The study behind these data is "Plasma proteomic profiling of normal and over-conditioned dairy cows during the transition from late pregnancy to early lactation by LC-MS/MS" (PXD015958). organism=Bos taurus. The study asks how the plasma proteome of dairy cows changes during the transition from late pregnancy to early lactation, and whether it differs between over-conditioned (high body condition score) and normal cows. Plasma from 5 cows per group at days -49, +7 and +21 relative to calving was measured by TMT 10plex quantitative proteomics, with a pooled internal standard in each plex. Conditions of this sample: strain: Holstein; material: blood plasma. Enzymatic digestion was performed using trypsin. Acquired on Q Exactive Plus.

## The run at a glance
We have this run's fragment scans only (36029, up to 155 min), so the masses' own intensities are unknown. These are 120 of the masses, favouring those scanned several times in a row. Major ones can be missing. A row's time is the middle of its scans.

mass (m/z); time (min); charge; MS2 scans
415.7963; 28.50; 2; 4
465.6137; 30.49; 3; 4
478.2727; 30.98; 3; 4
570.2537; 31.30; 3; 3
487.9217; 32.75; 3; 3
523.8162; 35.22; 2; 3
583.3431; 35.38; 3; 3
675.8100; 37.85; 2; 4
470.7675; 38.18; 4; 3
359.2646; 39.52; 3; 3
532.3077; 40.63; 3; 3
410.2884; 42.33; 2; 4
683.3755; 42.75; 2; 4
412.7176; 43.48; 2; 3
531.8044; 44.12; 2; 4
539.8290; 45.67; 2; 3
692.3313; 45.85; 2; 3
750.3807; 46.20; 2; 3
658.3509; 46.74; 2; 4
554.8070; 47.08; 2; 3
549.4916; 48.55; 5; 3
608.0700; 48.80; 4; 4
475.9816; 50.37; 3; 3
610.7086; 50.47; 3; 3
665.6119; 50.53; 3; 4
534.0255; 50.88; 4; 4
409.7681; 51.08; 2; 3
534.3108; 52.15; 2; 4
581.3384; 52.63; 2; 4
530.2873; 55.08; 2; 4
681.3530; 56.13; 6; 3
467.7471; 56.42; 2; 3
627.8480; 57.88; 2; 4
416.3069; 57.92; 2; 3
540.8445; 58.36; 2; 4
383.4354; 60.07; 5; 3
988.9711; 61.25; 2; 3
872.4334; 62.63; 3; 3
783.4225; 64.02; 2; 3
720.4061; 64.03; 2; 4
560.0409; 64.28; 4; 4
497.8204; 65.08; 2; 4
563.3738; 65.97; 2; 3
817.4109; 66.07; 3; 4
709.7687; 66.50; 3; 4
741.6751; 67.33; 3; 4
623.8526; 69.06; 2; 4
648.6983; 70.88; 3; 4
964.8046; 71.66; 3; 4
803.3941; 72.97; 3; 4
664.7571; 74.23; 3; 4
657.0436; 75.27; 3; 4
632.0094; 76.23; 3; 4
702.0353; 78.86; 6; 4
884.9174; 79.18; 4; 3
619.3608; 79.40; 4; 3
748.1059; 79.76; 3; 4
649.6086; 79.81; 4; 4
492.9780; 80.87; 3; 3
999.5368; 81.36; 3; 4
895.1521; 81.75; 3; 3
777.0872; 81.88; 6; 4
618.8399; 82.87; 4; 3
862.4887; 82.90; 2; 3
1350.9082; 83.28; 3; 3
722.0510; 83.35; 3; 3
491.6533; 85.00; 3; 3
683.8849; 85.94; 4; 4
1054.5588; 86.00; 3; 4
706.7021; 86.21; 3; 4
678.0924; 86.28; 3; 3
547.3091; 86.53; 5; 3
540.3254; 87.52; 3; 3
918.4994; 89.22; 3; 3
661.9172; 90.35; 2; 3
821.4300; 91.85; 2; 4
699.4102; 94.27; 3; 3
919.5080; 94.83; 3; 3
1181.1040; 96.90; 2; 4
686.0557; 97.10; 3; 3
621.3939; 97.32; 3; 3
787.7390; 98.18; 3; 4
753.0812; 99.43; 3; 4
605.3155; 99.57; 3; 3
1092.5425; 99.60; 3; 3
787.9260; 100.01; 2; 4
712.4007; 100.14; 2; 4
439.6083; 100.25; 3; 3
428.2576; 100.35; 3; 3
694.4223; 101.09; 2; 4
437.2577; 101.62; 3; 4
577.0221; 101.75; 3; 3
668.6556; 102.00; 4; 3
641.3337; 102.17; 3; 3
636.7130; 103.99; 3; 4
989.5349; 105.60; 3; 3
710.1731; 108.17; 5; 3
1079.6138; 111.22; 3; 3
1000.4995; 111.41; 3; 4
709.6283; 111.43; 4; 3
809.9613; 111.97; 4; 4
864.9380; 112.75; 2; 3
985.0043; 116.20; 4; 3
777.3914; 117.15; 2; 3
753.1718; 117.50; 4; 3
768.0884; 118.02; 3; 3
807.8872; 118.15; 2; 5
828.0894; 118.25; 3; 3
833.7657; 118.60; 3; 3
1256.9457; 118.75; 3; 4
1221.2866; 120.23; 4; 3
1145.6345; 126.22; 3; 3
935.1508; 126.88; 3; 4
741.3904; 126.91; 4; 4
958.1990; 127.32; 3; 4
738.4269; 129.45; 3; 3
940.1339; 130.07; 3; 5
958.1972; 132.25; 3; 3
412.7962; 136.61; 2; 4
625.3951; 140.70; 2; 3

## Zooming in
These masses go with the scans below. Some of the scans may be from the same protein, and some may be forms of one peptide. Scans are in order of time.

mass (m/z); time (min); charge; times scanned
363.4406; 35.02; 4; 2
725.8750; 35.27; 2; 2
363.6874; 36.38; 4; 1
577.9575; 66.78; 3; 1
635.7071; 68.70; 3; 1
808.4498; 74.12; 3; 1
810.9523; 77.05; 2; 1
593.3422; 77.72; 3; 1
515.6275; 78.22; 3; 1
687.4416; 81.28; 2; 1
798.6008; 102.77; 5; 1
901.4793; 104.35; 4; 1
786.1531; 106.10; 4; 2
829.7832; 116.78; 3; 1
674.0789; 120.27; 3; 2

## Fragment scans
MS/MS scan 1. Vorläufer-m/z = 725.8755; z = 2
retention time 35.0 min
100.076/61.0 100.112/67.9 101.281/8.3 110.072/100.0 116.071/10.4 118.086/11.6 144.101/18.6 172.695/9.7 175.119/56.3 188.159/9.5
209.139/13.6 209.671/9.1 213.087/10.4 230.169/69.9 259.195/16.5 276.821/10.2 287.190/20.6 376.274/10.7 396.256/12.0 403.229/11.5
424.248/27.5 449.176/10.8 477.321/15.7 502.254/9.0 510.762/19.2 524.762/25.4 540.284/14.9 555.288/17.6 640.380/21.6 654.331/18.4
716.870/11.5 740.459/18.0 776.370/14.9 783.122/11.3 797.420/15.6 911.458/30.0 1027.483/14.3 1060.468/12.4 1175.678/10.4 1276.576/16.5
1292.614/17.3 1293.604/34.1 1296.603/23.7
Call: [TMT6plex]-GHMLENHVER
Conf.: 99%
Other contenders: -
From: Inter-alpha-trypsin inhibitor heavy chain H1 (ITIH1, Q0VCM5)
Explained peaks:
100.076/61.0[n/a] 100.112/67.9[n/a] 101.281/8.3[n/a] 110.072/100.0[Imm-H] 116.071/10.4[n/a] 118.086/11.6[n/a] 144.101/18.6[n/a] 172.695/9.7[n/a] 175.119/56.3[y1] 188.159/9.5[n/a]
209.139/13.6[n/a] 209.671/9.1[n/a] 213.087/10.4[n/a] 230.169/69.9[whole tag] 259.195/16.5[a1] 276.821/10.2[n/a] 287.190/20.6[b1] 376.274/10.7[n/a] 396.256/12.0[a2] 403.229/11.5[y3]
424.248/27.5[b2] 449.176/10.8[n/a] 477.321/15.7[n/a] 502.254/9.0[n/a] 510.762/19.2[n/a] 524.762/25.4[b7++] 540.284/14.9[y4] 555.288/17.6[b3] 640.380/21.6[n/a] 654.331/18.4[y5]
716.870/11.5[precursor-H2O++] 740.459/18.0[n/a] 776.370/14.9[n/a] 783.122/11.3[n/a] 797.420/15.6[b5] 911.458/30.0[b6] 1027.483/14.3[y8] 1060.468/12.4[n/a] 1175.678/10.4[n/a] 1276.576/16.5[n/a]
1292.614/17.3[n/a] 1293.604/34.1[n/a] 1296.603/23.7[n/a]

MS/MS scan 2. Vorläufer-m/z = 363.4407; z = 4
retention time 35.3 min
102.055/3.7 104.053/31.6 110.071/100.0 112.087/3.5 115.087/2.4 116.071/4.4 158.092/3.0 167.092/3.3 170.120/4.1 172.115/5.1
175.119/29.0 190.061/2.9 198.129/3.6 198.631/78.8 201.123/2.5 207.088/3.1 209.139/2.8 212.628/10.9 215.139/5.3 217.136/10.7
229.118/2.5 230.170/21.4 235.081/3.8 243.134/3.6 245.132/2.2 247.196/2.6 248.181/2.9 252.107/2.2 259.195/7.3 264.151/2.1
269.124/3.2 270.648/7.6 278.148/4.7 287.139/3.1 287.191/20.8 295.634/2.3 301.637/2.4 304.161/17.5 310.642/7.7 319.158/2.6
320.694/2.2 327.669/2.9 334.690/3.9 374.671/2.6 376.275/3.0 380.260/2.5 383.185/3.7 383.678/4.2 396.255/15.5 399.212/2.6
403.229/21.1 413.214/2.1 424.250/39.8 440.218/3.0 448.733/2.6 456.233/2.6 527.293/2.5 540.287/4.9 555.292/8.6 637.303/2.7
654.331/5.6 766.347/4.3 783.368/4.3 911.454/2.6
The same neutral mass as scan 1, in a different charge state and at about the same time. Shared peaks include scan 1's b1, b2, b3, b6, y1, y3, y4 and y5.
Call: [TMT6plex]-GHMLENHVER
Conf.: 99%
Other contenders: -
From: Inter-alpha-trypsin inhibitor heavy chain H1 (ITIH1, Q0VCM5)
Explained peaks:
102.055/3.7[Imm-E] 104.053/31.6[Imm-M] 110.071/100.0[Imm-H] 112.087/3.5[Imm-R-NH3] 115.087/2.4[n/a] 116.071/4.4[n/a] 158.092/3.0[y1-NH3] 167.092/3.3[n/a] 170.120/4.1[n/a] 172.115/5.1[n/a]
175.119/29.0[y1] 190.061/2.9[n/a] 198.129/3.6[n/a] 198.631/78.8[n/a] 201.123/2.5[internal VE-CO] 207.088/3.1[n/a] 209.139/2.8[n/a] 212.628/10.9[b2++] 215.139/5.3[internal LE-CO] 217.136/10.7[internal ML-CO]
229.118/2.5[internal VE] 230.170/21.4[whole tag] 235.081/3.8[n/a] 243.134/3.6[internal LE] 245.132/2.2[internal ML] 247.196/2.6[n/a] 248.181/2.9[n/a] 252.107/2.2[internal NH] 259.195/7.3[a1] 264.151/2.1[n/a]
269.124/3.2[n/a] 270.648/7.6[y4++] 278.148/4.7[b3++] 287.139/3.1[n/a] 287.191/20.8[b1] 295.634/2.3[n/a] 301.637/2.4[n/a] 304.161/17.5[y2] 310.642/7.7[n/a] 319.158/2.6[y5-NH3++]
320.694/2.2[n/a] 327.669/2.9[y5++] 334.690/3.9[b4++] 374.671/2.6[n/a] 376.275/3.0[n/a] 380.260/2.5[n/a] 383.185/3.7[y6-H2O++] 383.678/4.2[y6-NH3++] 396.255/15.5[a2] 399.212/2.6[b5++]
403.229/21.1[y3] 413.214/2.1[n/a] 424.250/39.8[b2] 440.218/3.0[y7-NH3++] 448.733/2.6[y7++] 456.233/2.6[b6++] 527.293/2.5[a3] 540.287/4.9[y4] 555.292/8.6[b3] 637.303/2.7[y5-NH3]
654.331/5.6[y5] 766.347/4.3[y6-NH3] 783.368/4.3[y6] 911.454/2.6[b6]

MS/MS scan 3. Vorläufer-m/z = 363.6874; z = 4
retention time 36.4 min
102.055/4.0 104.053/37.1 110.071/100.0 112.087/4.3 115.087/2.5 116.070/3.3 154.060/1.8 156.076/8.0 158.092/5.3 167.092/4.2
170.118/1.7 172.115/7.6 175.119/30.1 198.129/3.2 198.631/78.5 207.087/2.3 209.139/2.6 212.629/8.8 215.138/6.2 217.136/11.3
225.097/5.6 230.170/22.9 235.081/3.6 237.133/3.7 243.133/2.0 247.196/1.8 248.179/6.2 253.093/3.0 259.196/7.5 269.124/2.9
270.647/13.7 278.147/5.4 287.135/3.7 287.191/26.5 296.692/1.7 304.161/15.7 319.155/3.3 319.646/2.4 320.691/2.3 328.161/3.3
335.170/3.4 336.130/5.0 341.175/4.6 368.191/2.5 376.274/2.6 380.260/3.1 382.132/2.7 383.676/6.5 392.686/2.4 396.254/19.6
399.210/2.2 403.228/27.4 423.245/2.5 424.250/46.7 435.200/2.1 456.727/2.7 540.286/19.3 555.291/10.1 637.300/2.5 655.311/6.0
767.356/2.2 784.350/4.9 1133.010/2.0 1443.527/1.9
Relative to scan 1, this peptide measures about 0.98 Da heavier. The peaks in common include scan 1's b1, b2, b3, y1, y3 and y4. Shifted by that mass: scan 1's y5 to 655.311.
Call: [TMT6plex]-GHMLEN[Deamidated]HVER
Conf.: 99%
Other contenders: -
From: Inter-alpha-trypsin inhibitor heavy chain H1 (ITIH1, Q0VCM5)
Explained peaks:
102.055/4.0[Imm-E] 104.053/37.1[Imm-M] 110.071/100.0[Imm-H] 112.087/4.3[Imm-R-NH3] 115.087/2.5[n/a] 116.070/3.3[n/a] 154.060/1.8[n/a] 156.076/8.0[n/a] 158.092/5.3[y1-NH3] 167.092/4.2[n/a]
170.118/1.7[n/a] 172.115/7.6[n/a] 175.119/30.1[y1] 198.129/3.2[n/a] 198.631/78.5[n/a] 207.087/2.3[n/a] 209.139/2.6[internal HV-CO] 212.629/8.8[b2++] 215.138/6.2[internal LE-CO] 217.136/11.3[n/a]
225.097/5.6[internal N[Deamidated]H-CO] 230.170/22.9[whole tag] 235.081/3.6[n/a] 237.133/3.7[internal HV] 243.133/2.0[internal LE] 247.196/1.8[n/a] 248.179/6.2[n/a] 253.093/3.0[internal N[Deamidated]H] 259.196/7.5[a1] 269.124/2.9[n/a]
270.647/13.7[y4++] 278.147/5.4[b3++] 287.135/3.7[y2-NH3] 287.191/26.5[b1] 296.692/1.7[n/a] 304.161/15.7[y2] 319.155/3.3[y5-H2O++] 319.646/2.4[y5-NH3++] 320.691/2.3[n/a] 328.161/3.3[y5++]
335.170/3.4[n/a] 336.130/5.0[n/a] 341.175/4.6[n/a] 368.191/2.5[n/a] 376.274/2.6[n/a] 380.260/3.1[n/a] 382.132/2.7[internal EN[Deamidated]H] 383.676/6.5[y6-H2O++] 392.686/2.4[y6++] 396.254/19.6[a2]
399.210/2.2[b5++] 403.228/27.4[y3] 423.245/2.5[n/a] 424.250/46.7[b2] 435.200/2.1[n/a] 456.727/2.7[b6++] 540.286/19.3[y4] 555.291/10.1[b3] 637.300/2.5[y5-H2O] 655.311/6.0[y5]
767.356/2.2[n/a] 784.350/4.9[y6] 1133.010/2.0[n/a] 1443.527/1.9[n/a]

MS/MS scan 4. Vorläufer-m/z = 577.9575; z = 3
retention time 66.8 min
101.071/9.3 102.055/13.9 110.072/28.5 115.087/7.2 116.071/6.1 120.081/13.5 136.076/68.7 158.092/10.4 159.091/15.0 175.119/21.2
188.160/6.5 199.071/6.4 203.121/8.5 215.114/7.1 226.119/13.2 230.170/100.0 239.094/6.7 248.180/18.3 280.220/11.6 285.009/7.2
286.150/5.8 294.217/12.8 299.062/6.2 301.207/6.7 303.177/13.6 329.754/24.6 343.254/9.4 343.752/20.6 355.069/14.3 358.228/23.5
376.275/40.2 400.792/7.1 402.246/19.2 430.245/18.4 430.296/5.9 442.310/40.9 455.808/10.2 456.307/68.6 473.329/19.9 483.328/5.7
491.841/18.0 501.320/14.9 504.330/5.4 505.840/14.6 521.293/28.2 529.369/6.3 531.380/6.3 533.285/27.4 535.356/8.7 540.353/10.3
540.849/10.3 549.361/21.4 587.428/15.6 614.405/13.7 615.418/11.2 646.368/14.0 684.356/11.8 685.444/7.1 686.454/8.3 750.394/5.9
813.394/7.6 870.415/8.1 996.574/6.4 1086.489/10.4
Call: [TMT6plex]-QYYEGSEIMVAGR
Conf.: 99%
Other contenders: -
From: Inter-alpha-trypsin inhibitor heavy chain H1 (ITIH1, Q0VCM5)
Explained peaks:
101.071/9.3[Imm-Q] 102.055/13.9[Imm-E] 110.072/28.5[n/a] 115.087/7.2[n/a] 116.071/6.1[n/a] 120.081/13.5[n/a] 136.076/68.7[Imm-Y] 158.092/10.4[y1-NH3] 159.091/15.0[n/a] 175.119/21.2[y1]
188.160/6.5[n/a] 199.071/6.4[n/a] 203.121/8.5[n/a] 215.114/7.1[y2-NH3] 226.119/13.2[n/a] 230.170/100.0[whole tag] 239.094/6.7[n/a] 248.180/18.3[n/a] 280.220/11.6[n/a] 285.009/7.2[n/a]
286.150/5.8[y3-NH3] 294.217/12.8[n/a] 299.062/6.2[n/a] 301.207/6.7[n/a] 303.177/13.6[y3] 329.754/24.6[n/a] 343.254/9.4[n/a] 343.752/20.6[n/a] 355.069/14.3[n/a] 358.228/23.5[b1]
376.275/40.2[n/a] 400.792/7.1[n/a] 402.246/19.2[y4] 430.245/18.4[n/a] 430.296/5.9[n/a] 442.310/40.9[n/a] 455.808/10.2[n/a] 456.307/68.6[n/a] 473.329/19.9[n/a] 483.328/5.7[n/a]
491.841/18.0[n/a] 501.320/14.9[n/a] 504.330/5.4[n/a] 505.840/14.6[n/a] 521.293/28.2[b2] 529.369/6.3[n/a] 531.380/6.3[n/a] 533.285/27.4[y5] 535.356/8.7[n/a] 540.353/10.3[n/a]
540.849/10.3[n/a] 549.361/21.4[n/a] 587.428/15.6[n/a] 614.405/13.7[n/a] 615.418/11.2[n/a] 646.368/14.0[y6] 684.356/11.8[b3] 685.444/7.1[n/a] 686.454/8.3[n/a] 750.394/5.9[n/a]
813.394/7.6[b4] 870.415/8.1[b5] 996.574/6.4[n/a] 1086.489/10.4[b7]

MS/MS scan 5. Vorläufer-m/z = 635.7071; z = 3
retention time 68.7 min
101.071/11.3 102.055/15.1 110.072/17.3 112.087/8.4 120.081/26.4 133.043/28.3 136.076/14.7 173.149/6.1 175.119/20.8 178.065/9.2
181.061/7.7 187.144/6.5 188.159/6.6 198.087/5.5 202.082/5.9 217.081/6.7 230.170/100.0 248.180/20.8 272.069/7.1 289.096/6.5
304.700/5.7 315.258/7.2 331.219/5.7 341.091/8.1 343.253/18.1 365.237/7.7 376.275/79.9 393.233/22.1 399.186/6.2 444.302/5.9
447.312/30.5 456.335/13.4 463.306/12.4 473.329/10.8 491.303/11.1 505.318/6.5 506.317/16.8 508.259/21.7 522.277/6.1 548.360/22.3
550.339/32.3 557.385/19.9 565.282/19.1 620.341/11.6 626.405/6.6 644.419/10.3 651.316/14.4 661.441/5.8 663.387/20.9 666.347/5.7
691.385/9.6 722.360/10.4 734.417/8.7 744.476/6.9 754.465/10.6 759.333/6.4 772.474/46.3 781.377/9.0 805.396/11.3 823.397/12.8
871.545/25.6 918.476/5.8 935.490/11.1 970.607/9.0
Call: [TMT6plex]-IITSQVVNSADTAK[TMT6plex]
Conf.: 99%
Other contenders: -
From: Inter-alpha-trypsin inhibitor heavy chain H1 (ITIH1, Q0VCM5)
Explained peaks:
101.071/11.3[Imm-Q] 102.055/15.1[n/a] 110.072/17.3[n/a] 112.087/8.4[n/a] 120.081/26.4[n/a] 133.043/28.3[n/a] 136.076/14.7[n/a] 173.149/6.1[n/a] 175.119/20.8[n/a] 178.065/9.2[n/a]
181.061/7.7[n/a] 187.144/6.5[n/a] 188.159/6.6[n/a] 198.087/5.5[n/a] 202.082/5.9[n/a] 217.081/6.7[n/a] 230.170/100.0[whole tag] 248.180/20.8[n/a] 272.069/7.1[n/a] 289.096/6.5[n/a]
304.700/5.7[n/a] 315.258/7.2[a1] 331.219/5.7[n/a] 341.091/8.1[n/a] 343.253/18.1[b1] 365.237/7.7[n/a] 376.275/79.9[y1] 393.233/22.1[n/a] 399.186/6.2[n/a] 444.302/5.9[n/a]
447.312/30.5[y2] 456.335/13.4[b2] 463.306/12.4[n/a] 473.329/10.8[n/a] 491.303/11.1[n/a] 505.318/6.5[n/a] 506.317/16.8[n/a] 508.259/21.7[n/a] 522.277/6.1[n/a] 548.360/22.3[y3]
550.339/32.3[n/a] 557.385/19.9[b3] 565.282/19.1[n/a] 620.341/11.6[n/a] 626.405/6.6[b4-H2O] 644.419/10.3[b4] 651.316/14.4[n/a] 661.441/5.8[n/a] 663.387/20.9[y4] 666.347/5.7[y11-NH3++]
691.385/9.6[n/a] 722.360/10.4[n/a] 734.417/8.7[y5] 744.476/6.9[a5] 754.465/10.6[b5-H2O] 759.333/6.4[n/a] 772.474/46.3[b5] 781.377/9.0[n/a] 805.396/11.3[n/a] 823.397/12.8[n/a]
871.545/25.6[b6] 918.476/5.8[y7-NH3] 935.490/11.1[y7] 970.607/9.0[b7]

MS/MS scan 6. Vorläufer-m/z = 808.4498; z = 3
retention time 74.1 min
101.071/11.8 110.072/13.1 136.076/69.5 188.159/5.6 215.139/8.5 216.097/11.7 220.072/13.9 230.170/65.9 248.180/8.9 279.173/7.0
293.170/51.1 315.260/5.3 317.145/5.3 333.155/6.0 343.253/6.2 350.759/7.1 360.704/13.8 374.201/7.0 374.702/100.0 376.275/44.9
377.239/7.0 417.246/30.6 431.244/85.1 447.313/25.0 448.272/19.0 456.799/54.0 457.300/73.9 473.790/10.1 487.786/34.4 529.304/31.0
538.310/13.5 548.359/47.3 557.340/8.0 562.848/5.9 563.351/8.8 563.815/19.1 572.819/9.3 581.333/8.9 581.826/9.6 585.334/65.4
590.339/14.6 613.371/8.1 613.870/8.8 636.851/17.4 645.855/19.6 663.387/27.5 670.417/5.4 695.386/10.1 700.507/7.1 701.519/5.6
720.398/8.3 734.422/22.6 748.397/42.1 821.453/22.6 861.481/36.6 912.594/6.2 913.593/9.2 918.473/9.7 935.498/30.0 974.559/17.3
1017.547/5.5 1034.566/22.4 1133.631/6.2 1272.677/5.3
Against scan 5, the neutral mass is about 518.23 Da heavier. The peaks in common include that scan's y1, y2, y3, y4, y5 and y7. Moved by the same mass: scan 5's b1 to 861.481 (b5 here), b2 to 974.559 (b6 here).
Call: [TMT6plex]-FAHYIITSQVVNSADTAK[TMT6plex]
Conf.: 99%
Other contenders: -
From: Inter-alpha-trypsin inhibitor heavy chain H1 (ITIH1, Q0VCM5)
Explained peaks:
101.071/11.8[Imm-Q] 110.072/13.1[Imm-H] 136.076/69.5[Imm-Y] 188.159/5.6[n/a] 215.139/8.5[internal IT] 216.097/11.7[internal SQ] 220.072/13.9[n/a] 230.170/65.9[whole tag] 248.180/8.9[n/a] 279.173/7.0[n/a]
293.170/51.1[b3++] 315.260/5.3[n/a] 317.145/5.3[internal TSQ] 333.155/6.0[n/a] 343.253/6.2[n/a] 350.759/7.1[n/a] 360.704/13.8[n/a] 374.201/7.0[n/a] 374.702/100.0[b4++] 376.275/44.9[y1]
377.239/7.0[b1] 417.246/30.6[n/a] 431.244/85.1[b5++] 447.313/25.0[y2] 448.272/19.0[b2] 456.799/54.0[n/a] 457.300/73.9[n/a] 473.790/10.1[n/a] 487.786/34.4[b6++] 529.304/31.0[b7-H2O++]
538.310/13.5[b7++] 548.359/47.3[y3] 557.340/8.0[a3] 562.848/5.9[n/a] 563.351/8.8[n/a] 563.815/19.1[n/a] 572.819/9.3[b8-H2O++] 581.333/8.9[n/a] 581.826/9.6[b8++] 585.334/65.4[b3]
590.339/14.6[n/a] 613.371/8.1[n/a] 613.870/8.8[n/a] 636.851/17.4[b9-H2O++] 645.855/19.6[b9++] 663.387/27.5[y4] 670.417/5.4[n/a] 695.386/10.1[b10++] 700.507/7.1[n/a] 701.519/5.6[n/a]
720.398/8.3[a4] 734.422/22.6[y5] 748.397/42.1[b4] 821.453/22.6[y6] 861.481/36.6[b5] 912.594/6.2[n/a] 913.593/9.2[n/a] 918.473/9.7[y7-NH3] 935.498/30.0[y7] 974.559/17.3[b6]
1017.547/5.5[y8-NH3] 1034.566/22.4[y8] 1133.631/6.2[y9] 1272.677/5.3[n/a]

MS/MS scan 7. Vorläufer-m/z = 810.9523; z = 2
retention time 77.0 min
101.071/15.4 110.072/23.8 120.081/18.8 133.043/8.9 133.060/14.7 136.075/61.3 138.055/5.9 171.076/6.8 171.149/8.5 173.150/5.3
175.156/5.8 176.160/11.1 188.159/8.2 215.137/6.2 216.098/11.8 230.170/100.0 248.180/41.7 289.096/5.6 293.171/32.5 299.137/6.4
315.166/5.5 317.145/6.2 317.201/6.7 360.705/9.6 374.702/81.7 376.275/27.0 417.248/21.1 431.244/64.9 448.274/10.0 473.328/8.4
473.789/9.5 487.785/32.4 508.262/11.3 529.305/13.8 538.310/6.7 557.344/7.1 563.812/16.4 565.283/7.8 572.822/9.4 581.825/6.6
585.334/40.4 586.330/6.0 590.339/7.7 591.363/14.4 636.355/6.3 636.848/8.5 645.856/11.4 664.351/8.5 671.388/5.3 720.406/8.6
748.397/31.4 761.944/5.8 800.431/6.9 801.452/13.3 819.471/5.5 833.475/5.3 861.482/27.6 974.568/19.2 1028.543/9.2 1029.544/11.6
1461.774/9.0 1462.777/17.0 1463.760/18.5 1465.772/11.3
Compared with scan 6, this peptide measures about 802.44 Da lighter. Shared peaks include scan 6's b3, b4, b5, b6, b6++, b7++, b8++ and b9++. Moved by the same mass: that scan's y7 to 133.060 (y1 here).
Call: [TMT6plex]-FAHYIITSQVVN
Conf.: 99%
Other contenders: -
From: Inter-alpha-trypsin inhibitor heavy chain H1 (ITIH1, Q0VCM5)
Explained peaks:
101.071/15.4[Imm-Q] 110.072/23.8[Imm-H] 120.081/18.8[Imm-F] 133.043/8.9[n/a] 133.060/14.7[y1] 136.075/61.3[Imm-Y] 138.055/5.9[n/a] 171.076/6.8[n/a] 171.149/8.5[n/a] 173.150/5.3[n/a]
175.156/5.8[n/a] 176.160/11.1[n/a] 188.159/8.2[n/a] 215.137/6.2[n/a] 216.098/11.8[n/a] 230.170/100.0[whole tag] 248.180/41.7[n/a] 289.096/5.6[n/a] 293.171/32.5[n/a] 299.137/6.4[internal TSQ-H2O]
315.166/5.5[internal SQV] 317.145/6.2[internal TSQ] 317.201/6.7[n/a] 360.705/9.6[n/a] 374.702/81.7[n/a] 376.275/27.0[n/a] 417.248/21.1[n/a] 431.244/64.9[n/a] 448.274/10.0[b2] 473.328/8.4[n/a]
473.789/9.5[n/a] 487.785/32.4[b6++] 508.262/11.3[n/a] 529.305/13.8[b7-H2O++] 538.310/6.7[b7++] 557.344/7.1[a3] 563.812/16.4[n/a] 565.283/7.8[n/a] 572.822/9.4[b8-H2O++] 581.825/6.6[b8++]
585.334/40.4[b3] 586.330/6.0[n/a] 590.339/7.7[n/a] 591.363/14.4[n/a] 636.355/6.3[n/a] 636.848/8.5[b9-H2O++] 645.856/11.4[b9++] 664.351/8.5[n/a] 671.388/5.3[n/a] 720.406/8.6[a4]
748.397/31.4[b4] 761.944/5.8[n/a] 800.431/6.9[n/a] 801.452/13.3[n/a] 819.471/5.5[n/a] 833.475/5.3[n/a] 861.482/27.6[b5] 974.568/19.2[b6] 1028.543/9.2[n/a] 1029.544/11.6[n/a]
1461.774/9.0[n/a] 1462.777/17.0[n/a] 1463.760/18.5[n/a] 1465.772/11.3[n/a]

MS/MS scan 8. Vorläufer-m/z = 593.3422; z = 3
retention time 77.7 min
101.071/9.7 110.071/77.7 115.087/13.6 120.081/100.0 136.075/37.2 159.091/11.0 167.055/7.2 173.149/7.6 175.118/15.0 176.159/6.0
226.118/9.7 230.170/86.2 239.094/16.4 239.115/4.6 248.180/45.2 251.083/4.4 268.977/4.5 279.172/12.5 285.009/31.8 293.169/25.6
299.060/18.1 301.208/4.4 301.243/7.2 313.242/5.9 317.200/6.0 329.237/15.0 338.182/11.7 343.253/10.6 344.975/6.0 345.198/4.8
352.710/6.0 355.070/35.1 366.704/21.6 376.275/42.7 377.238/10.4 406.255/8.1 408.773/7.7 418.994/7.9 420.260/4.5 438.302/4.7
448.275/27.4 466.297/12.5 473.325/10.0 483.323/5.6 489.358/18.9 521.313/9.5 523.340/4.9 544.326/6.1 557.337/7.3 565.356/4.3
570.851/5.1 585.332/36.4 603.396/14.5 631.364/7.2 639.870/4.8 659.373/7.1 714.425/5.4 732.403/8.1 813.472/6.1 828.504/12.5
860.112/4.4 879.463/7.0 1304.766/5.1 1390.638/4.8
Call: [TMT6plex]-FAHFFAPQNLK[TMT6plex]
Conf.: 99%
Other contenders: -
From: Inter-alpha-trypsin inhibitor heavy chain H1 (ITIH1, Q0VCM5)
Explained peaks:
101.071/9.7[Imm-Q] 110.071/77.7[Imm-H] 115.087/13.6[n/a] 120.081/100.0[Imm-F] 136.075/37.2[n/a] 159.091/11.0[n/a] 167.055/7.2[n/a] 173.149/7.6[n/a] 175.118/15.0[n/a] 176.159/6.0[n/a]
226.118/9.7[internal PQ] 230.170/86.2[whole tag] 239.094/16.4[n/a] 239.115/4.6[n/a] 248.180/45.2[n/a] 251.083/4.4[n/a] 268.977/4.5[n/a] 279.172/12.5[n/a] 285.009/31.8[n/a] 293.169/25.6[b3++]
299.060/18.1[n/a] 301.208/4.4[n/a] 301.243/7.2[n/a] 313.242/5.9[n/a] 317.200/6.0[n/a] 329.237/15.0[n/a] 338.182/11.7[n/a] 343.253/10.6[n/a] 344.975/6.0[n/a] 345.198/4.8[n/a]
352.710/6.0[n/a] 355.070/35.1[n/a] 366.704/21.6[b4++] 376.275/42.7[y1] 377.238/10.4[b1] 406.255/8.1[n/a] 408.773/7.7[n/a] 418.994/7.9[n/a] 420.260/4.5[n/a] 438.302/4.7[n/a]
448.275/27.4[b2] 466.297/12.5[n/a] 473.325/10.0[n/a] 483.323/5.6[n/a] 489.358/18.9[y2] 521.313/9.5[n/a] 523.340/4.9[n/a] 544.326/6.1[n/a] 557.337/7.3[a3] 565.356/4.3[n/a]
570.851/5.1[n/a] 585.332/36.4[b3] 603.396/14.5[y3] 631.364/7.2[n/a] 639.870/4.8[n/a] 659.373/7.1[n/a] 714.425/5.4[y4-NH3] 732.403/8.1[b4] 813.472/6.1[n/a] 828.504/12.5[y5]
860.112/4.4[n/a] 879.463/7.0[b5] 1304.766/5.1[n/a] 1390.638/4.8[n/a]

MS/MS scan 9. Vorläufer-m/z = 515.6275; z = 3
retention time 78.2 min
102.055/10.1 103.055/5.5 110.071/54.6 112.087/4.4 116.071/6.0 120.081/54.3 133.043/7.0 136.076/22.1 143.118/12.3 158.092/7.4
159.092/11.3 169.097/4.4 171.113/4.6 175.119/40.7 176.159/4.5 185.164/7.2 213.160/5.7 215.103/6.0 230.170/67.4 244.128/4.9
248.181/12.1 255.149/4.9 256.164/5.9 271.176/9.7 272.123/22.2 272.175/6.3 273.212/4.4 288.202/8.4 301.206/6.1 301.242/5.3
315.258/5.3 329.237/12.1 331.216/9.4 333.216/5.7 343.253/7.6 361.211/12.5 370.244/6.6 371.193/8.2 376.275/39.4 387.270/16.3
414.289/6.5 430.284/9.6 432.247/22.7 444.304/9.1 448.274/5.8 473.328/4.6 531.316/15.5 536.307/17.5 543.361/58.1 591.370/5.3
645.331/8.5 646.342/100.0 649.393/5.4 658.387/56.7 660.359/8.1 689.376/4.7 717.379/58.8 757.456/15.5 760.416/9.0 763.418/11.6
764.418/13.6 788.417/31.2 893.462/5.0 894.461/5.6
Call: [TMT6plex]-MAVDAAVDGVVIR
Conf.: 99%
Other contenders: -
From: Inter-alpha-trypsin inhibitor heavy chain H1 (ITIH1, Q0VCM5)
Explained peaks:
102.055/10.1[n/a] 103.055/5.5[n/a] 110.071/54.6[n/a] 112.087/4.4[Imm-R-NH3] 116.071/6.0[n/a] 120.081/54.3[n/a] 133.043/7.0[n/a] 136.076/22.1[n/a] 143.118/12.3[internal AV-CO] 158.092/7.4[y1-NH3]
159.092/11.3[n/a] 169.097/4.4[n/a] 171.113/4.6[internal AV] 175.119/40.7[y1] 176.159/4.5[n/a] 185.164/7.2[internal VI-CO] 213.160/5.7[internal VI] 215.103/6.0[internal VD] 230.170/67.4[whole tag] 244.128/4.9[n/a]
248.181/12.1[n/a] 255.149/4.9[n/a] 256.164/5.9[internal GVV] 271.176/9.7[y2-NH3] 272.123/22.2[internal VDG] 272.175/6.3[n/a] 273.212/4.4[n/a] 288.202/8.4[y2] 301.206/6.1[n/a] 301.242/5.3[n/a]
315.258/5.3[n/a] 329.237/12.1[n/a] 331.216/9.4[n/a] 333.216/5.7[a1] 343.253/7.6[n/a] 361.211/12.5[b1] 370.244/6.6[y3-NH3] 371.193/8.2[internal VDGV] 376.275/39.4[n/a] 387.270/16.3[y3]
414.289/6.5[n/a] 430.284/9.6[n/a] 432.247/22.7[b2] 444.304/9.1[n/a] 448.274/5.8[n/a] 473.328/4.6[n/a] 531.316/15.5[b3] 536.307/17.5[n/a] 543.361/58.1[y5] 591.370/5.3[n/a]
645.331/8.5[n/a] 646.342/100.0[b4] 649.393/5.4[n/a] 658.387/56.7[y6] 660.359/8.1[n/a] 689.376/4.7[n/a] 717.379/58.8[b5] 757.456/15.5[y7] 760.416/9.0[a6] 763.418/11.6[n/a]
764.418/13.6[n/a] 788.417/31.2[b6] 893.462/5.0[n/a] 894.461/5.6[n/a]

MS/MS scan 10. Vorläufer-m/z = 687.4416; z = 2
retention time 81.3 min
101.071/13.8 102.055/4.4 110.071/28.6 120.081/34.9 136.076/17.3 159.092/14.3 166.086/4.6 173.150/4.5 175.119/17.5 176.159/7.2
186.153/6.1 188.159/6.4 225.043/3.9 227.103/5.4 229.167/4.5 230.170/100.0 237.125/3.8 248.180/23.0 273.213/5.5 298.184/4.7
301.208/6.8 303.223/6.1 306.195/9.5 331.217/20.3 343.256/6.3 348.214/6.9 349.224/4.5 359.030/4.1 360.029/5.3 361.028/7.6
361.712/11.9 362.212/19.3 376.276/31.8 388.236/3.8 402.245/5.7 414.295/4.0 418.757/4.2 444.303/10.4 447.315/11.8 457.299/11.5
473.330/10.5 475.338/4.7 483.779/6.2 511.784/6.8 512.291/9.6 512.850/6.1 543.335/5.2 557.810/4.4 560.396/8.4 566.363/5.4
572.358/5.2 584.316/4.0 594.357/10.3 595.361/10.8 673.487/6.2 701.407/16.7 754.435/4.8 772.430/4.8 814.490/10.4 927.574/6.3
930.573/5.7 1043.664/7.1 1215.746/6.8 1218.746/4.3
Call: [TMT6plex]-TIQELLAK[TMT6plex]
Conf.: 99%
Other contenders: -
From: Inter-alpha-trypsin inhibitor heavy chain H1 (ITIH1, Q0VCM5)
Explained peaks:
101.071/13.8[Imm-Q] 102.055/4.4[Imm-E] 110.071/28.6[n/a] 120.081/34.9[n/a] 136.076/17.3[n/a] 159.092/14.3[n/a] 166.086/4.6[n/a] 173.150/4.5[n/a] 175.119/17.5[n/a] 176.159/7.2[n/a]
186.153/6.1[n/a] 188.159/6.4[n/a] 225.043/3.9[n/a] 227.103/5.4[n/a] 229.167/4.5[n/a] 230.170/100.0[whole tag] 237.125/3.8[n/a] 248.180/23.0[n/a] 273.213/5.5[n/a] 298.184/4.7[n/a]
301.208/6.8[n/a] 303.223/6.1[a1] 306.195/9.5[n/a] 331.217/20.3[b1] 343.256/6.3[n/a] 348.214/6.9[n/a] 349.224/4.5[n/a] 359.030/4.1[n/a] 360.029/5.3[n/a] 361.028/7.6[n/a]
361.712/11.9[n/a] 362.212/19.3[n/a] 376.276/31.8[y1] 388.236/3.8[n/a] 402.245/5.7[n/a] 414.295/4.0[n/a] 418.757/4.2[n/a] 444.303/10.4[b2] 447.315/11.8[y2] 457.299/11.5[n/a]
473.330/10.5[n/a] 475.338/4.7[n/a] 483.779/6.2[n/a] 511.784/6.8[n/a] 512.291/9.6[n/a] 512.850/6.1[n/a] 543.335/5.2[n/a] 557.810/4.4[n/a] 560.396/8.4[y3] 566.363/5.4[n/a]
572.358/5.2[b3] 584.316/4.0[n/a] 594.357/10.3[n/a] 595.361/10.8[n/a] 673.487/6.2[y4] 701.407/16.7[b4] 754.435/4.8[n/a] 772.430/4.8[n/a] 814.490/10.4[b5] 927.574/6.3[b6]
930.573/5.7[y6] 1043.664/7.1[y7] 1215.746/6.8[n/a] 1218.746/4.3[n/a]

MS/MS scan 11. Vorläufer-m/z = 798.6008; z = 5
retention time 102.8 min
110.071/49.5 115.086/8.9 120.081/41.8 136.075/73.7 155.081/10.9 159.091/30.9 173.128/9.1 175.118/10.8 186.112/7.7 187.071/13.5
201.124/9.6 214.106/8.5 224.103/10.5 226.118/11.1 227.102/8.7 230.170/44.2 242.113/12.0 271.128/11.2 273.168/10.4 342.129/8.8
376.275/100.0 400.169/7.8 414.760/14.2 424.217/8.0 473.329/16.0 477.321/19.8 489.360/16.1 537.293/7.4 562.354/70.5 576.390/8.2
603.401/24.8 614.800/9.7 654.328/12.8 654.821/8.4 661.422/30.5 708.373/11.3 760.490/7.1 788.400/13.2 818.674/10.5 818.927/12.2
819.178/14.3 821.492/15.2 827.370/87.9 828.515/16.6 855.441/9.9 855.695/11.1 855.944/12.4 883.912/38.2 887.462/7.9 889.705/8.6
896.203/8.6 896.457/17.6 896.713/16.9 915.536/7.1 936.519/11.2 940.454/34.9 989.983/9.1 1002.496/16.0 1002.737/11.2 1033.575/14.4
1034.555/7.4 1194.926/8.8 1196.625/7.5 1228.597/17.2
Against scan 8, this peptide measures about 2210.96 Da heavier. The peaks in common include scan 8's y1, y2, y3 and y5.
Call: [TMT6plex]-VTYDVNRDDAC[Carbamidomethyl]DLLVANNYFAHFFAPQNLK[TMT6plex]
Conf.: 90%
Other contenders: -
From: Inter-alpha-trypsin inhibitor heavy chain H1 (ITIH1, Q0VCM5)
Explained peaks:
110.071/49.5[Imm-H] 115.086/8.9[n/a] 120.081/41.8[Imm-F] 136.075/73.7[Imm-Y] 155.081/10.9[n/a] 159.091/30.9[n/a] 173.128/9.1[n/a] 175.118/10.8[n/a] 186.112/7.7[n/a] 187.071/13.5[internal DA]
201.124/9.6[n/a] 214.106/8.5[n/a] 224.103/10.5[n/a] 226.118/11.1[internal PQ] 227.102/8.7[n/a] 230.170/44.2[whole tag] 242.113/12.0[n/a] 271.128/11.2[n/a] 273.168/10.4[n/a] 342.129/8.8[n/a]
376.275/100.0[y1] 400.169/7.8[n/a] 414.760/14.2[y5++] 424.217/8.0[n/a] 473.329/16.0[n/a] 477.321/19.8[n/a] 489.360/16.1[y2] 537.293/7.4[n/a] 562.354/70.5[n/a] 576.390/8.2[n/a]
603.401/24.8[y3] 614.800/9.7[n/a] 654.328/12.8[b9++] 654.821/8.4[n/a] 661.422/30.5[n/a] 708.373/11.3[b4] 760.490/7.1[n/a] 788.400/13.2[n/a] 818.674/10.5[n/a] 818.927/12.2[n/a]
819.178/14.3[n/a] 821.492/15.2[n/a] 827.370/87.9[b12++] 828.515/16.6[y5] 855.441/9.9[n/a] 855.695/11.1[n/a] 855.944/12.4[n/a] 883.912/38.2[b13++] 887.462/7.9[n/a] 889.705/8.6[n/a]
896.203/8.6[n/a] 896.457/17.6[n/a] 896.713/16.9[n/a] 915.536/7.1[n/a] 936.519/11.2[n/a] 940.454/34.9[b14++] 989.983/9.1[b15++] 1002.496/16.0[n/a] 1002.737/11.2[n/a] 1033.575/14.4[n/a]
1034.555/7.4[n/a] 1194.926/8.8[n/a] 1196.625/7.5[n/a] 1228.597/17.2[n/a]

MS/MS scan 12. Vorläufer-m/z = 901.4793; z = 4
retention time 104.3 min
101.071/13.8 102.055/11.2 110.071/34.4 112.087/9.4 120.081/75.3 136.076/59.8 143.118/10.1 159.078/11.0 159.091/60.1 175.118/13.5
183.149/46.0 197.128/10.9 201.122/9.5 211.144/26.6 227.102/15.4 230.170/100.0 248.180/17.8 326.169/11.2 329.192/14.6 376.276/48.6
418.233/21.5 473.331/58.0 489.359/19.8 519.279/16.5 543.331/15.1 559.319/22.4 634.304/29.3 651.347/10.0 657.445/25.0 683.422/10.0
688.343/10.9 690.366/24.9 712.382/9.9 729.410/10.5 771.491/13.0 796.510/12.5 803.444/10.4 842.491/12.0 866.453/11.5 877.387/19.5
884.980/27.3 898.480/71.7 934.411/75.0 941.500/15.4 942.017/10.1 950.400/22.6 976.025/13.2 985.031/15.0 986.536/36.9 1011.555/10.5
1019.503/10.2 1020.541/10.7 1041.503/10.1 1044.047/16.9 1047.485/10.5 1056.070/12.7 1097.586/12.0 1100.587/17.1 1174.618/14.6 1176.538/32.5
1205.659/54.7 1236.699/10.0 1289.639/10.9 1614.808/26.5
Call: [TMT6plex]-GMTDQDGLEP[Oxidation]IIDK[TMT6plex]PLDDYLPLEMVGPR picked at isotope +1
Conf.: 90%
Other contenders: -
From: Inter-alpha-trypsin inhibitor heavy chain H1 (ITIH1, Q0VCM5)
Explained peaks:
101.071/13.8[Imm-Q] 102.055/11.2[Imm-E] 110.071/34.4[n/a] 112.087/9.4[Imm-R-NH3] 120.081/75.3[n/a] 136.076/59.8[Imm-Y] 143.118/10.1[n/a] 159.078/11.0[n/a] 159.091/60.1[n/a] 175.118/13.5[y1]
183.149/46.0[n/a] 197.128/10.9[n/a] 201.122/9.5[n/a] 211.144/26.6[n/a] 227.102/15.4[n/a] 230.170/100.0[whole tag] 248.180/17.8[n/a] 326.169/11.2[internal PLD] 329.192/14.6[y3] 376.276/48.6[n/a]
418.233/21.5[b2] 473.331/58.0[n/a] 489.359/19.8[n/a] 519.279/16.5[b3] 543.331/15.1[n/a] 559.319/22.4[n/a] 634.304/29.3[b4] 651.347/10.0[n/a] 657.445/25.0[n/a] 683.422/10.0[internal IDK[TMT6plex]P]
688.343/10.9[y6] 690.366/24.9[n/a] 712.382/9.9[n/a] 729.410/10.5[n/a] 771.491/13.0[n/a] 796.510/12.5[n/a] 803.444/10.4[n/a] 842.491/12.0[n/a] 866.453/11.5[n/a] 877.387/19.5[b6]
884.980/27.3[n/a] 898.480/71.7[y8] 934.411/75.0[b7] 941.500/15.4[n/a] 942.017/10.1[n/a] 950.400/22.6[n/a] 976.025/13.2[n/a] 985.031/15.0[n/a] 986.536/36.9[y15++] 1011.555/10.5[y9]
1019.503/10.2[a8] 1020.541/10.7[n/a] 1041.503/10.1[n/a] 1044.047/16.9[y16++] 1047.485/10.5[b8] 1056.070/12.7[n/a] 1097.586/12.0[n/a] 1100.587/17.1[y17++] 1174.618/14.6[y10] 1176.538/32.5[b9]
1205.659/54.7[n/a] 1236.699/10.0[n/a] 1289.639/10.9[y11] 1614.808/26.5[y14]

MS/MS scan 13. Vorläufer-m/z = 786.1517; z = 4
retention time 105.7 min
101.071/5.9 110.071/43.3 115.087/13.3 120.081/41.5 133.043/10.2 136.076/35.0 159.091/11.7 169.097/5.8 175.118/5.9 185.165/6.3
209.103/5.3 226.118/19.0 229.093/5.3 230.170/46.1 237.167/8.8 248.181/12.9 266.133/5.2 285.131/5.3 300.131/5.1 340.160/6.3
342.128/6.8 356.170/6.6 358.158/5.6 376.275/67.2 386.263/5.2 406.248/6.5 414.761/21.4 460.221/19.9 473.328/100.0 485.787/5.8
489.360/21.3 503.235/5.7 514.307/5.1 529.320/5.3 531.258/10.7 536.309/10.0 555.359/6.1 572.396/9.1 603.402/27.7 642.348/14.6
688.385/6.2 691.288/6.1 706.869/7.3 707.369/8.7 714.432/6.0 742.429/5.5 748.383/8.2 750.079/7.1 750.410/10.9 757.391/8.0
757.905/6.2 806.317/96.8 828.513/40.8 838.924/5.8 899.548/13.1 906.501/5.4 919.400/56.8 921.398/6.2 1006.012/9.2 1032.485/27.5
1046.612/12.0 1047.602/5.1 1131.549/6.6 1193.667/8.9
Against scan 11, the neutral mass is about 847.39 Da lighter. Shared peaks include scan 11's y1, y2, y3, y5 and y5++.
Call: [TMT6plex]-DDAC[Carbamidomethyl]DLLVANNYFAHFFAPQNLK[TMT6plex]
Conf.: 99%
Other contenders: -
From: Inter-alpha-trypsin inhibitor heavy chain H1 (ITIH1, Q0VCM5)
Explained peaks:
101.071/5.9[Imm-Q] 110.071/43.3[Imm-H] 115.087/13.3[n/a] 120.081/41.5[Imm-F] 133.043/10.2[Imm-C(cam)] 136.076/35.0[Imm-Y] 159.091/11.7[n/a] 169.097/5.8[internal AP] 175.118/5.9[n/a] 185.165/6.3[n/a]
209.103/5.3[internal AH] 226.118/19.0[internal PQ] 229.093/5.3[internal NN] 230.170/46.1[whole tag] 237.167/8.8[n/a] 248.181/12.9[n/a] 266.133/5.2[n/a] 285.131/5.3[internal HF] 300.131/5.1[internal ANN] 340.160/6.3[internal PQN]
342.128/6.8[n/a] 356.170/6.6[internal FAH] 358.158/5.6[n/a] 376.275/67.2[y1] 386.263/5.2[n/a] 406.248/6.5[y5-NH3++] 414.761/21.4[y5++] 460.221/19.9[b2] 473.328/100.0[n/a] 485.787/5.8[n/a]
489.360/21.3[y2] 503.235/5.7[internal FAHF] 514.307/5.1[n/a] 529.320/5.3[n/a] 531.258/10.7[b3] 536.309/10.0[n/a] 555.359/6.1[n/a] 572.396/9.1[n/a] 603.402/27.7[y3] 642.348/14.6[n/a]
688.385/6.2[n/a] 691.288/6.1[b4] 706.869/7.3[n/a] 707.369/8.7[n/a] 714.432/6.0[y4-NH3] 742.429/5.5[n/a] 748.383/8.2[n/a] 750.079/7.1[n/a] 750.410/10.9[n/a] 757.391/8.0[n/a]
757.905/6.2[n/a] 806.317/96.8[b5] 828.513/40.8[y5] 838.924/5.8[n/a] 899.548/13.1[y6] 906.501/5.4[n/a] 919.400/56.8[b6] 921.398/6.2[n/a] 1006.012/9.2[y15++] 1032.485/27.5[b7]
1046.612/12.0[y7] 1047.602/5.1[n/a] 1131.549/6.6[b8] 1193.667/8.9[y8]

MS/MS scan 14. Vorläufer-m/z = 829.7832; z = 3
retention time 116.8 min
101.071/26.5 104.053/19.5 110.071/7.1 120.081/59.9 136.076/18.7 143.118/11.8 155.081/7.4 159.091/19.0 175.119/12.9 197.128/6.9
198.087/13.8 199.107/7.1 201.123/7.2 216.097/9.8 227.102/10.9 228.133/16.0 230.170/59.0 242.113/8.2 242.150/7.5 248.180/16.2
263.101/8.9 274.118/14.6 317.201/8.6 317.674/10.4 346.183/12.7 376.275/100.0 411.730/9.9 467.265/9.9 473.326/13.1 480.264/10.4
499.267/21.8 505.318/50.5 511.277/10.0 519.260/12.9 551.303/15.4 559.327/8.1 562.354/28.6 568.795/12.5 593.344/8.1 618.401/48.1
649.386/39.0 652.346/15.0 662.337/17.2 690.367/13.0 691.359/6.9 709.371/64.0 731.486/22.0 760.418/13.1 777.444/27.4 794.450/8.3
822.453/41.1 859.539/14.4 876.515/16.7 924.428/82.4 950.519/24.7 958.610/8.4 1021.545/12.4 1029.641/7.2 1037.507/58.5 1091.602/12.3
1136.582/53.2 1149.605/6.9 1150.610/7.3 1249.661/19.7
Call: [TMT6plex]-PGDYFDLVLFGSAVQSWK[TMT6plex]
Conf.: 99%
Other contenders: -
From: Inter-alpha-trypsin inhibitor heavy chain H1 (ITIH1, Q0VCM5)
Explained peaks:
101.071/26.5[Imm-Q] 104.053/19.5[n/a] 110.071/7.1[n/a] 120.081/59.9[Imm-F] 136.076/18.7[Imm-Y] 143.118/11.8[n/a] 155.081/7.4[n/a] 159.091/19.0[Imm-W] 175.119/12.9[n/a] 197.128/6.9[n/a]
198.087/13.8[internal QS-H2O] 199.107/7.1[n/a] 201.123/7.2[n/a] 216.097/9.8[internal QS] 227.102/10.9[n/a] 228.133/16.0[internal VQ] 230.170/59.0[whole tag] 242.113/8.2[n/a] 242.150/7.5[n/a] 248.180/16.2[n/a]
263.101/8.9[internal FD] 274.118/14.6[internal SW] 317.201/8.6[n/a] 317.674/10.4[n/a] 346.183/12.7[n/a] 376.275/100.0[y1] 411.730/9.9[n/a] 467.265/9.9[n/a] 473.326/13.1[n/a] 480.264/10.4[n/a]
499.267/21.8[b3] 505.318/50.5[n/a] 511.277/10.0[n/a] 519.260/12.9[n/a] 551.303/15.4[n/a] 559.327/8.1[n/a] 562.354/28.6[y2] 568.795/12.5[n/a] 593.344/8.1[n/a] 618.401/48.1[n/a]
649.386/39.0[y3] 652.346/15.0[n/a] 662.337/17.2[b4] 690.367/13.0[n/a] 691.359/6.9[n/a] 709.371/64.0[n/a] 731.486/22.0[n/a] 760.418/13.1[y4-NH3] 777.444/27.4[y4] 794.450/8.3[n/a]
822.453/41.1[n/a] 859.539/14.4[n/a] 876.515/16.7[y5] 924.428/82.4[b6] 950.519/24.7[n/a] 958.610/8.4[n/a] 1021.545/12.4[n/a] 1029.641/7.2[n/a] 1037.507/58.5[b7] 1091.602/12.3[y8]
1136.582/53.2[b8] 1149.605/6.9[n/a] 1150.610/7.3[n/a] 1249.661/19.7[b9]

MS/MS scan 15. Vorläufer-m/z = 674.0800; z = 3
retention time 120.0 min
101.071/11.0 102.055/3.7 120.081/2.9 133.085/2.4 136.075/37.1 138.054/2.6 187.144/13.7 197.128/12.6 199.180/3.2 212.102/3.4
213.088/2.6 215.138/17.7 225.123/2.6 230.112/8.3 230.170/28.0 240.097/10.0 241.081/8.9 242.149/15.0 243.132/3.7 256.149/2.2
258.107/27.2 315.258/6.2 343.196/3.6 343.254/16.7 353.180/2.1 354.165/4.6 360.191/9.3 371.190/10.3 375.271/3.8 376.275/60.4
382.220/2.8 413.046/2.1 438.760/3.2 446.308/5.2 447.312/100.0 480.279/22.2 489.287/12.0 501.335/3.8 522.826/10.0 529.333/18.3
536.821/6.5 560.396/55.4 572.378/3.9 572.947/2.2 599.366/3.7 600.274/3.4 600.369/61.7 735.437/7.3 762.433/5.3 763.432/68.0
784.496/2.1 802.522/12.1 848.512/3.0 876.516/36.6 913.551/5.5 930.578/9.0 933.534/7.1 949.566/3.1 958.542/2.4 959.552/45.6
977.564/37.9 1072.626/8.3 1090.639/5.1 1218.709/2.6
Relative to scan 10, the neutral mass is about 646.35 Da heavier. Shared peaks include that scan's y1, y2, y3 and y6. Moved by the same mass: scan 10's b1 to 977.564 (b6 here), b2 to 1090.639 (b7 here), b3 to 1218.709 (b8 here).
Call: [TMT6plex]-LWAYLTIQELLAK[TMT6plex]
Conf.: 99%
Other contenders: -
From: Inter-alpha-trypsin inhibitor heavy chain H1 (ITIH1, Q0VCM5)
Explained peaks:
101.071/11.0[Imm-Q] 102.055/3.7[Imm-E] 120.081/2.9[n/a] 133.085/2.4[n/a] 136.075/37.1[Imm-Y] 138.054/2.6[n/a] 187.144/13.7[internal LT-CO] 197.128/12.6[internal LT-H2O] 199.180/3.2[n/a] 212.102/3.4[n/a]
213.088/2.6[n/a] 215.138/17.7[internal LT] 225.123/2.6[internal EL-H2O] 230.112/8.3[internal QE-CO] 230.170/28.0[whole tag] 240.097/10.0[internal QE-H2O] 241.081/8.9[n/a] 242.149/15.0[internal IQ] 243.132/3.7[internal EL] 256.149/2.2[n/a]
258.107/27.2[internal QE] 315.258/6.2[a1] 343.196/3.6[internal TIQ] 343.254/16.7[b1] 353.180/2.1[internal IQE-H2O] 354.165/4.6[n/a] 360.191/9.3[n/a] 371.190/10.3[internal IQE] 375.271/3.8[n/a] 376.275/60.4[y1]
382.220/2.8[n/a] 413.046/2.1[n/a] 438.760/3.2[n/a] 446.308/5.2[n/a] 447.312/100.0[y2] 480.279/22.2[n/a] 489.287/12.0[n/a] 501.335/3.8[a2] 522.826/10.0[n/a] 529.333/18.3[b2]
536.821/6.5[n/a] 560.396/55.4[y3] 572.378/3.9[a3] 572.947/2.2[n/a] 599.366/3.7[n/a] 600.274/3.4[n/a] 600.369/61.7[b3] 735.437/7.3[a4] 762.433/5.3[n/a] 763.432/68.0[b4]
784.496/2.1[n/a] 802.522/12.1[y5] 848.512/3.0[n/a] 876.516/36.6[b5] 913.551/5.5[y6-NH3] 930.578/9.0[y6] 933.534/7.1[n/a] 949.566/3.1[a6] 958.542/2.4[n/a] 959.552/45.6[b6-H2O]
977.564/37.9[b6] 1072.626/8.3[n/a] 1090.639/5.1[b7] 1218.709/2.6[b8]

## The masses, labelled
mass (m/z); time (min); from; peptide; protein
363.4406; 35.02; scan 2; [TMT6plex]-GHMLENHVER; ITIH1
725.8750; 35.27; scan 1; [TMT6plex]-GHMLENHVER; ITIH1
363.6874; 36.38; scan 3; [TMT6plex]-GHMLEN[Deamidated]HVER; ITIH1
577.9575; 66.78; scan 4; [TMT6plex]-QYYEGSEIMVAGR; ITIH1
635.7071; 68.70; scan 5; [TMT6plex]-IITSQVVNSADTAK[TMT6plex]; ITIH1
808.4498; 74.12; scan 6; [TMT6plex]-FAHYIITSQVVNSADTAK[TMT6plex]; ITIH1
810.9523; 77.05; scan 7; [TMT6plex]-FAHYIITSQVVN; ITIH1
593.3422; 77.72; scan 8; [TMT6plex]-FAHFFAPQNLK[TMT6plex]; ITIH1
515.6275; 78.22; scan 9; [TMT6plex]-MAVDAAVDGVVIR; ITIH1
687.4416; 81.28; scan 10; [TMT6plex]-TIQELLAK[TMT6plex]; ITIH1
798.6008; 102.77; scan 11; [TMT6plex]-VTYDVNRDDAC[Carbamidomethyl]DLLVANNYFAHFFAPQNLK[TMT6plex]; ITIH1
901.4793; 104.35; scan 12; [TMT6plex]-GMTDQDGLEP[Oxidation]IIDK[TMT6plex]PLDDYLPLEMVGPR picked at isotope +1; ITIH1
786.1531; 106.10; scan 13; [TMT6plex]-DDAC[Carbamidomethyl]DLLVANNYFAHFFAPQNLK[TMT6plex]; ITIH1
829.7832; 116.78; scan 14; [TMT6plex]-PGDYFDLVLFGSAVQSWK[TMT6plex]; ITIH1
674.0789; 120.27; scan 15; [TMT6plex]-LWAYLTIQELLAK[TMT6plex]; ITIH1

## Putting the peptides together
- Scans 1, 2, 3, 4, 5, 6, 7, 8, 9, 10, 11, 12, 13, 14 and 15: 13 peptides of Inter-alpha-trypsin inhibitor heavy chain H1 (ITIH1, Q0VCM5). These scans cover residues 37-49, 61-78, 253-282, 319-336, 497-509, 550-572 and 608-635 of its 906 residues.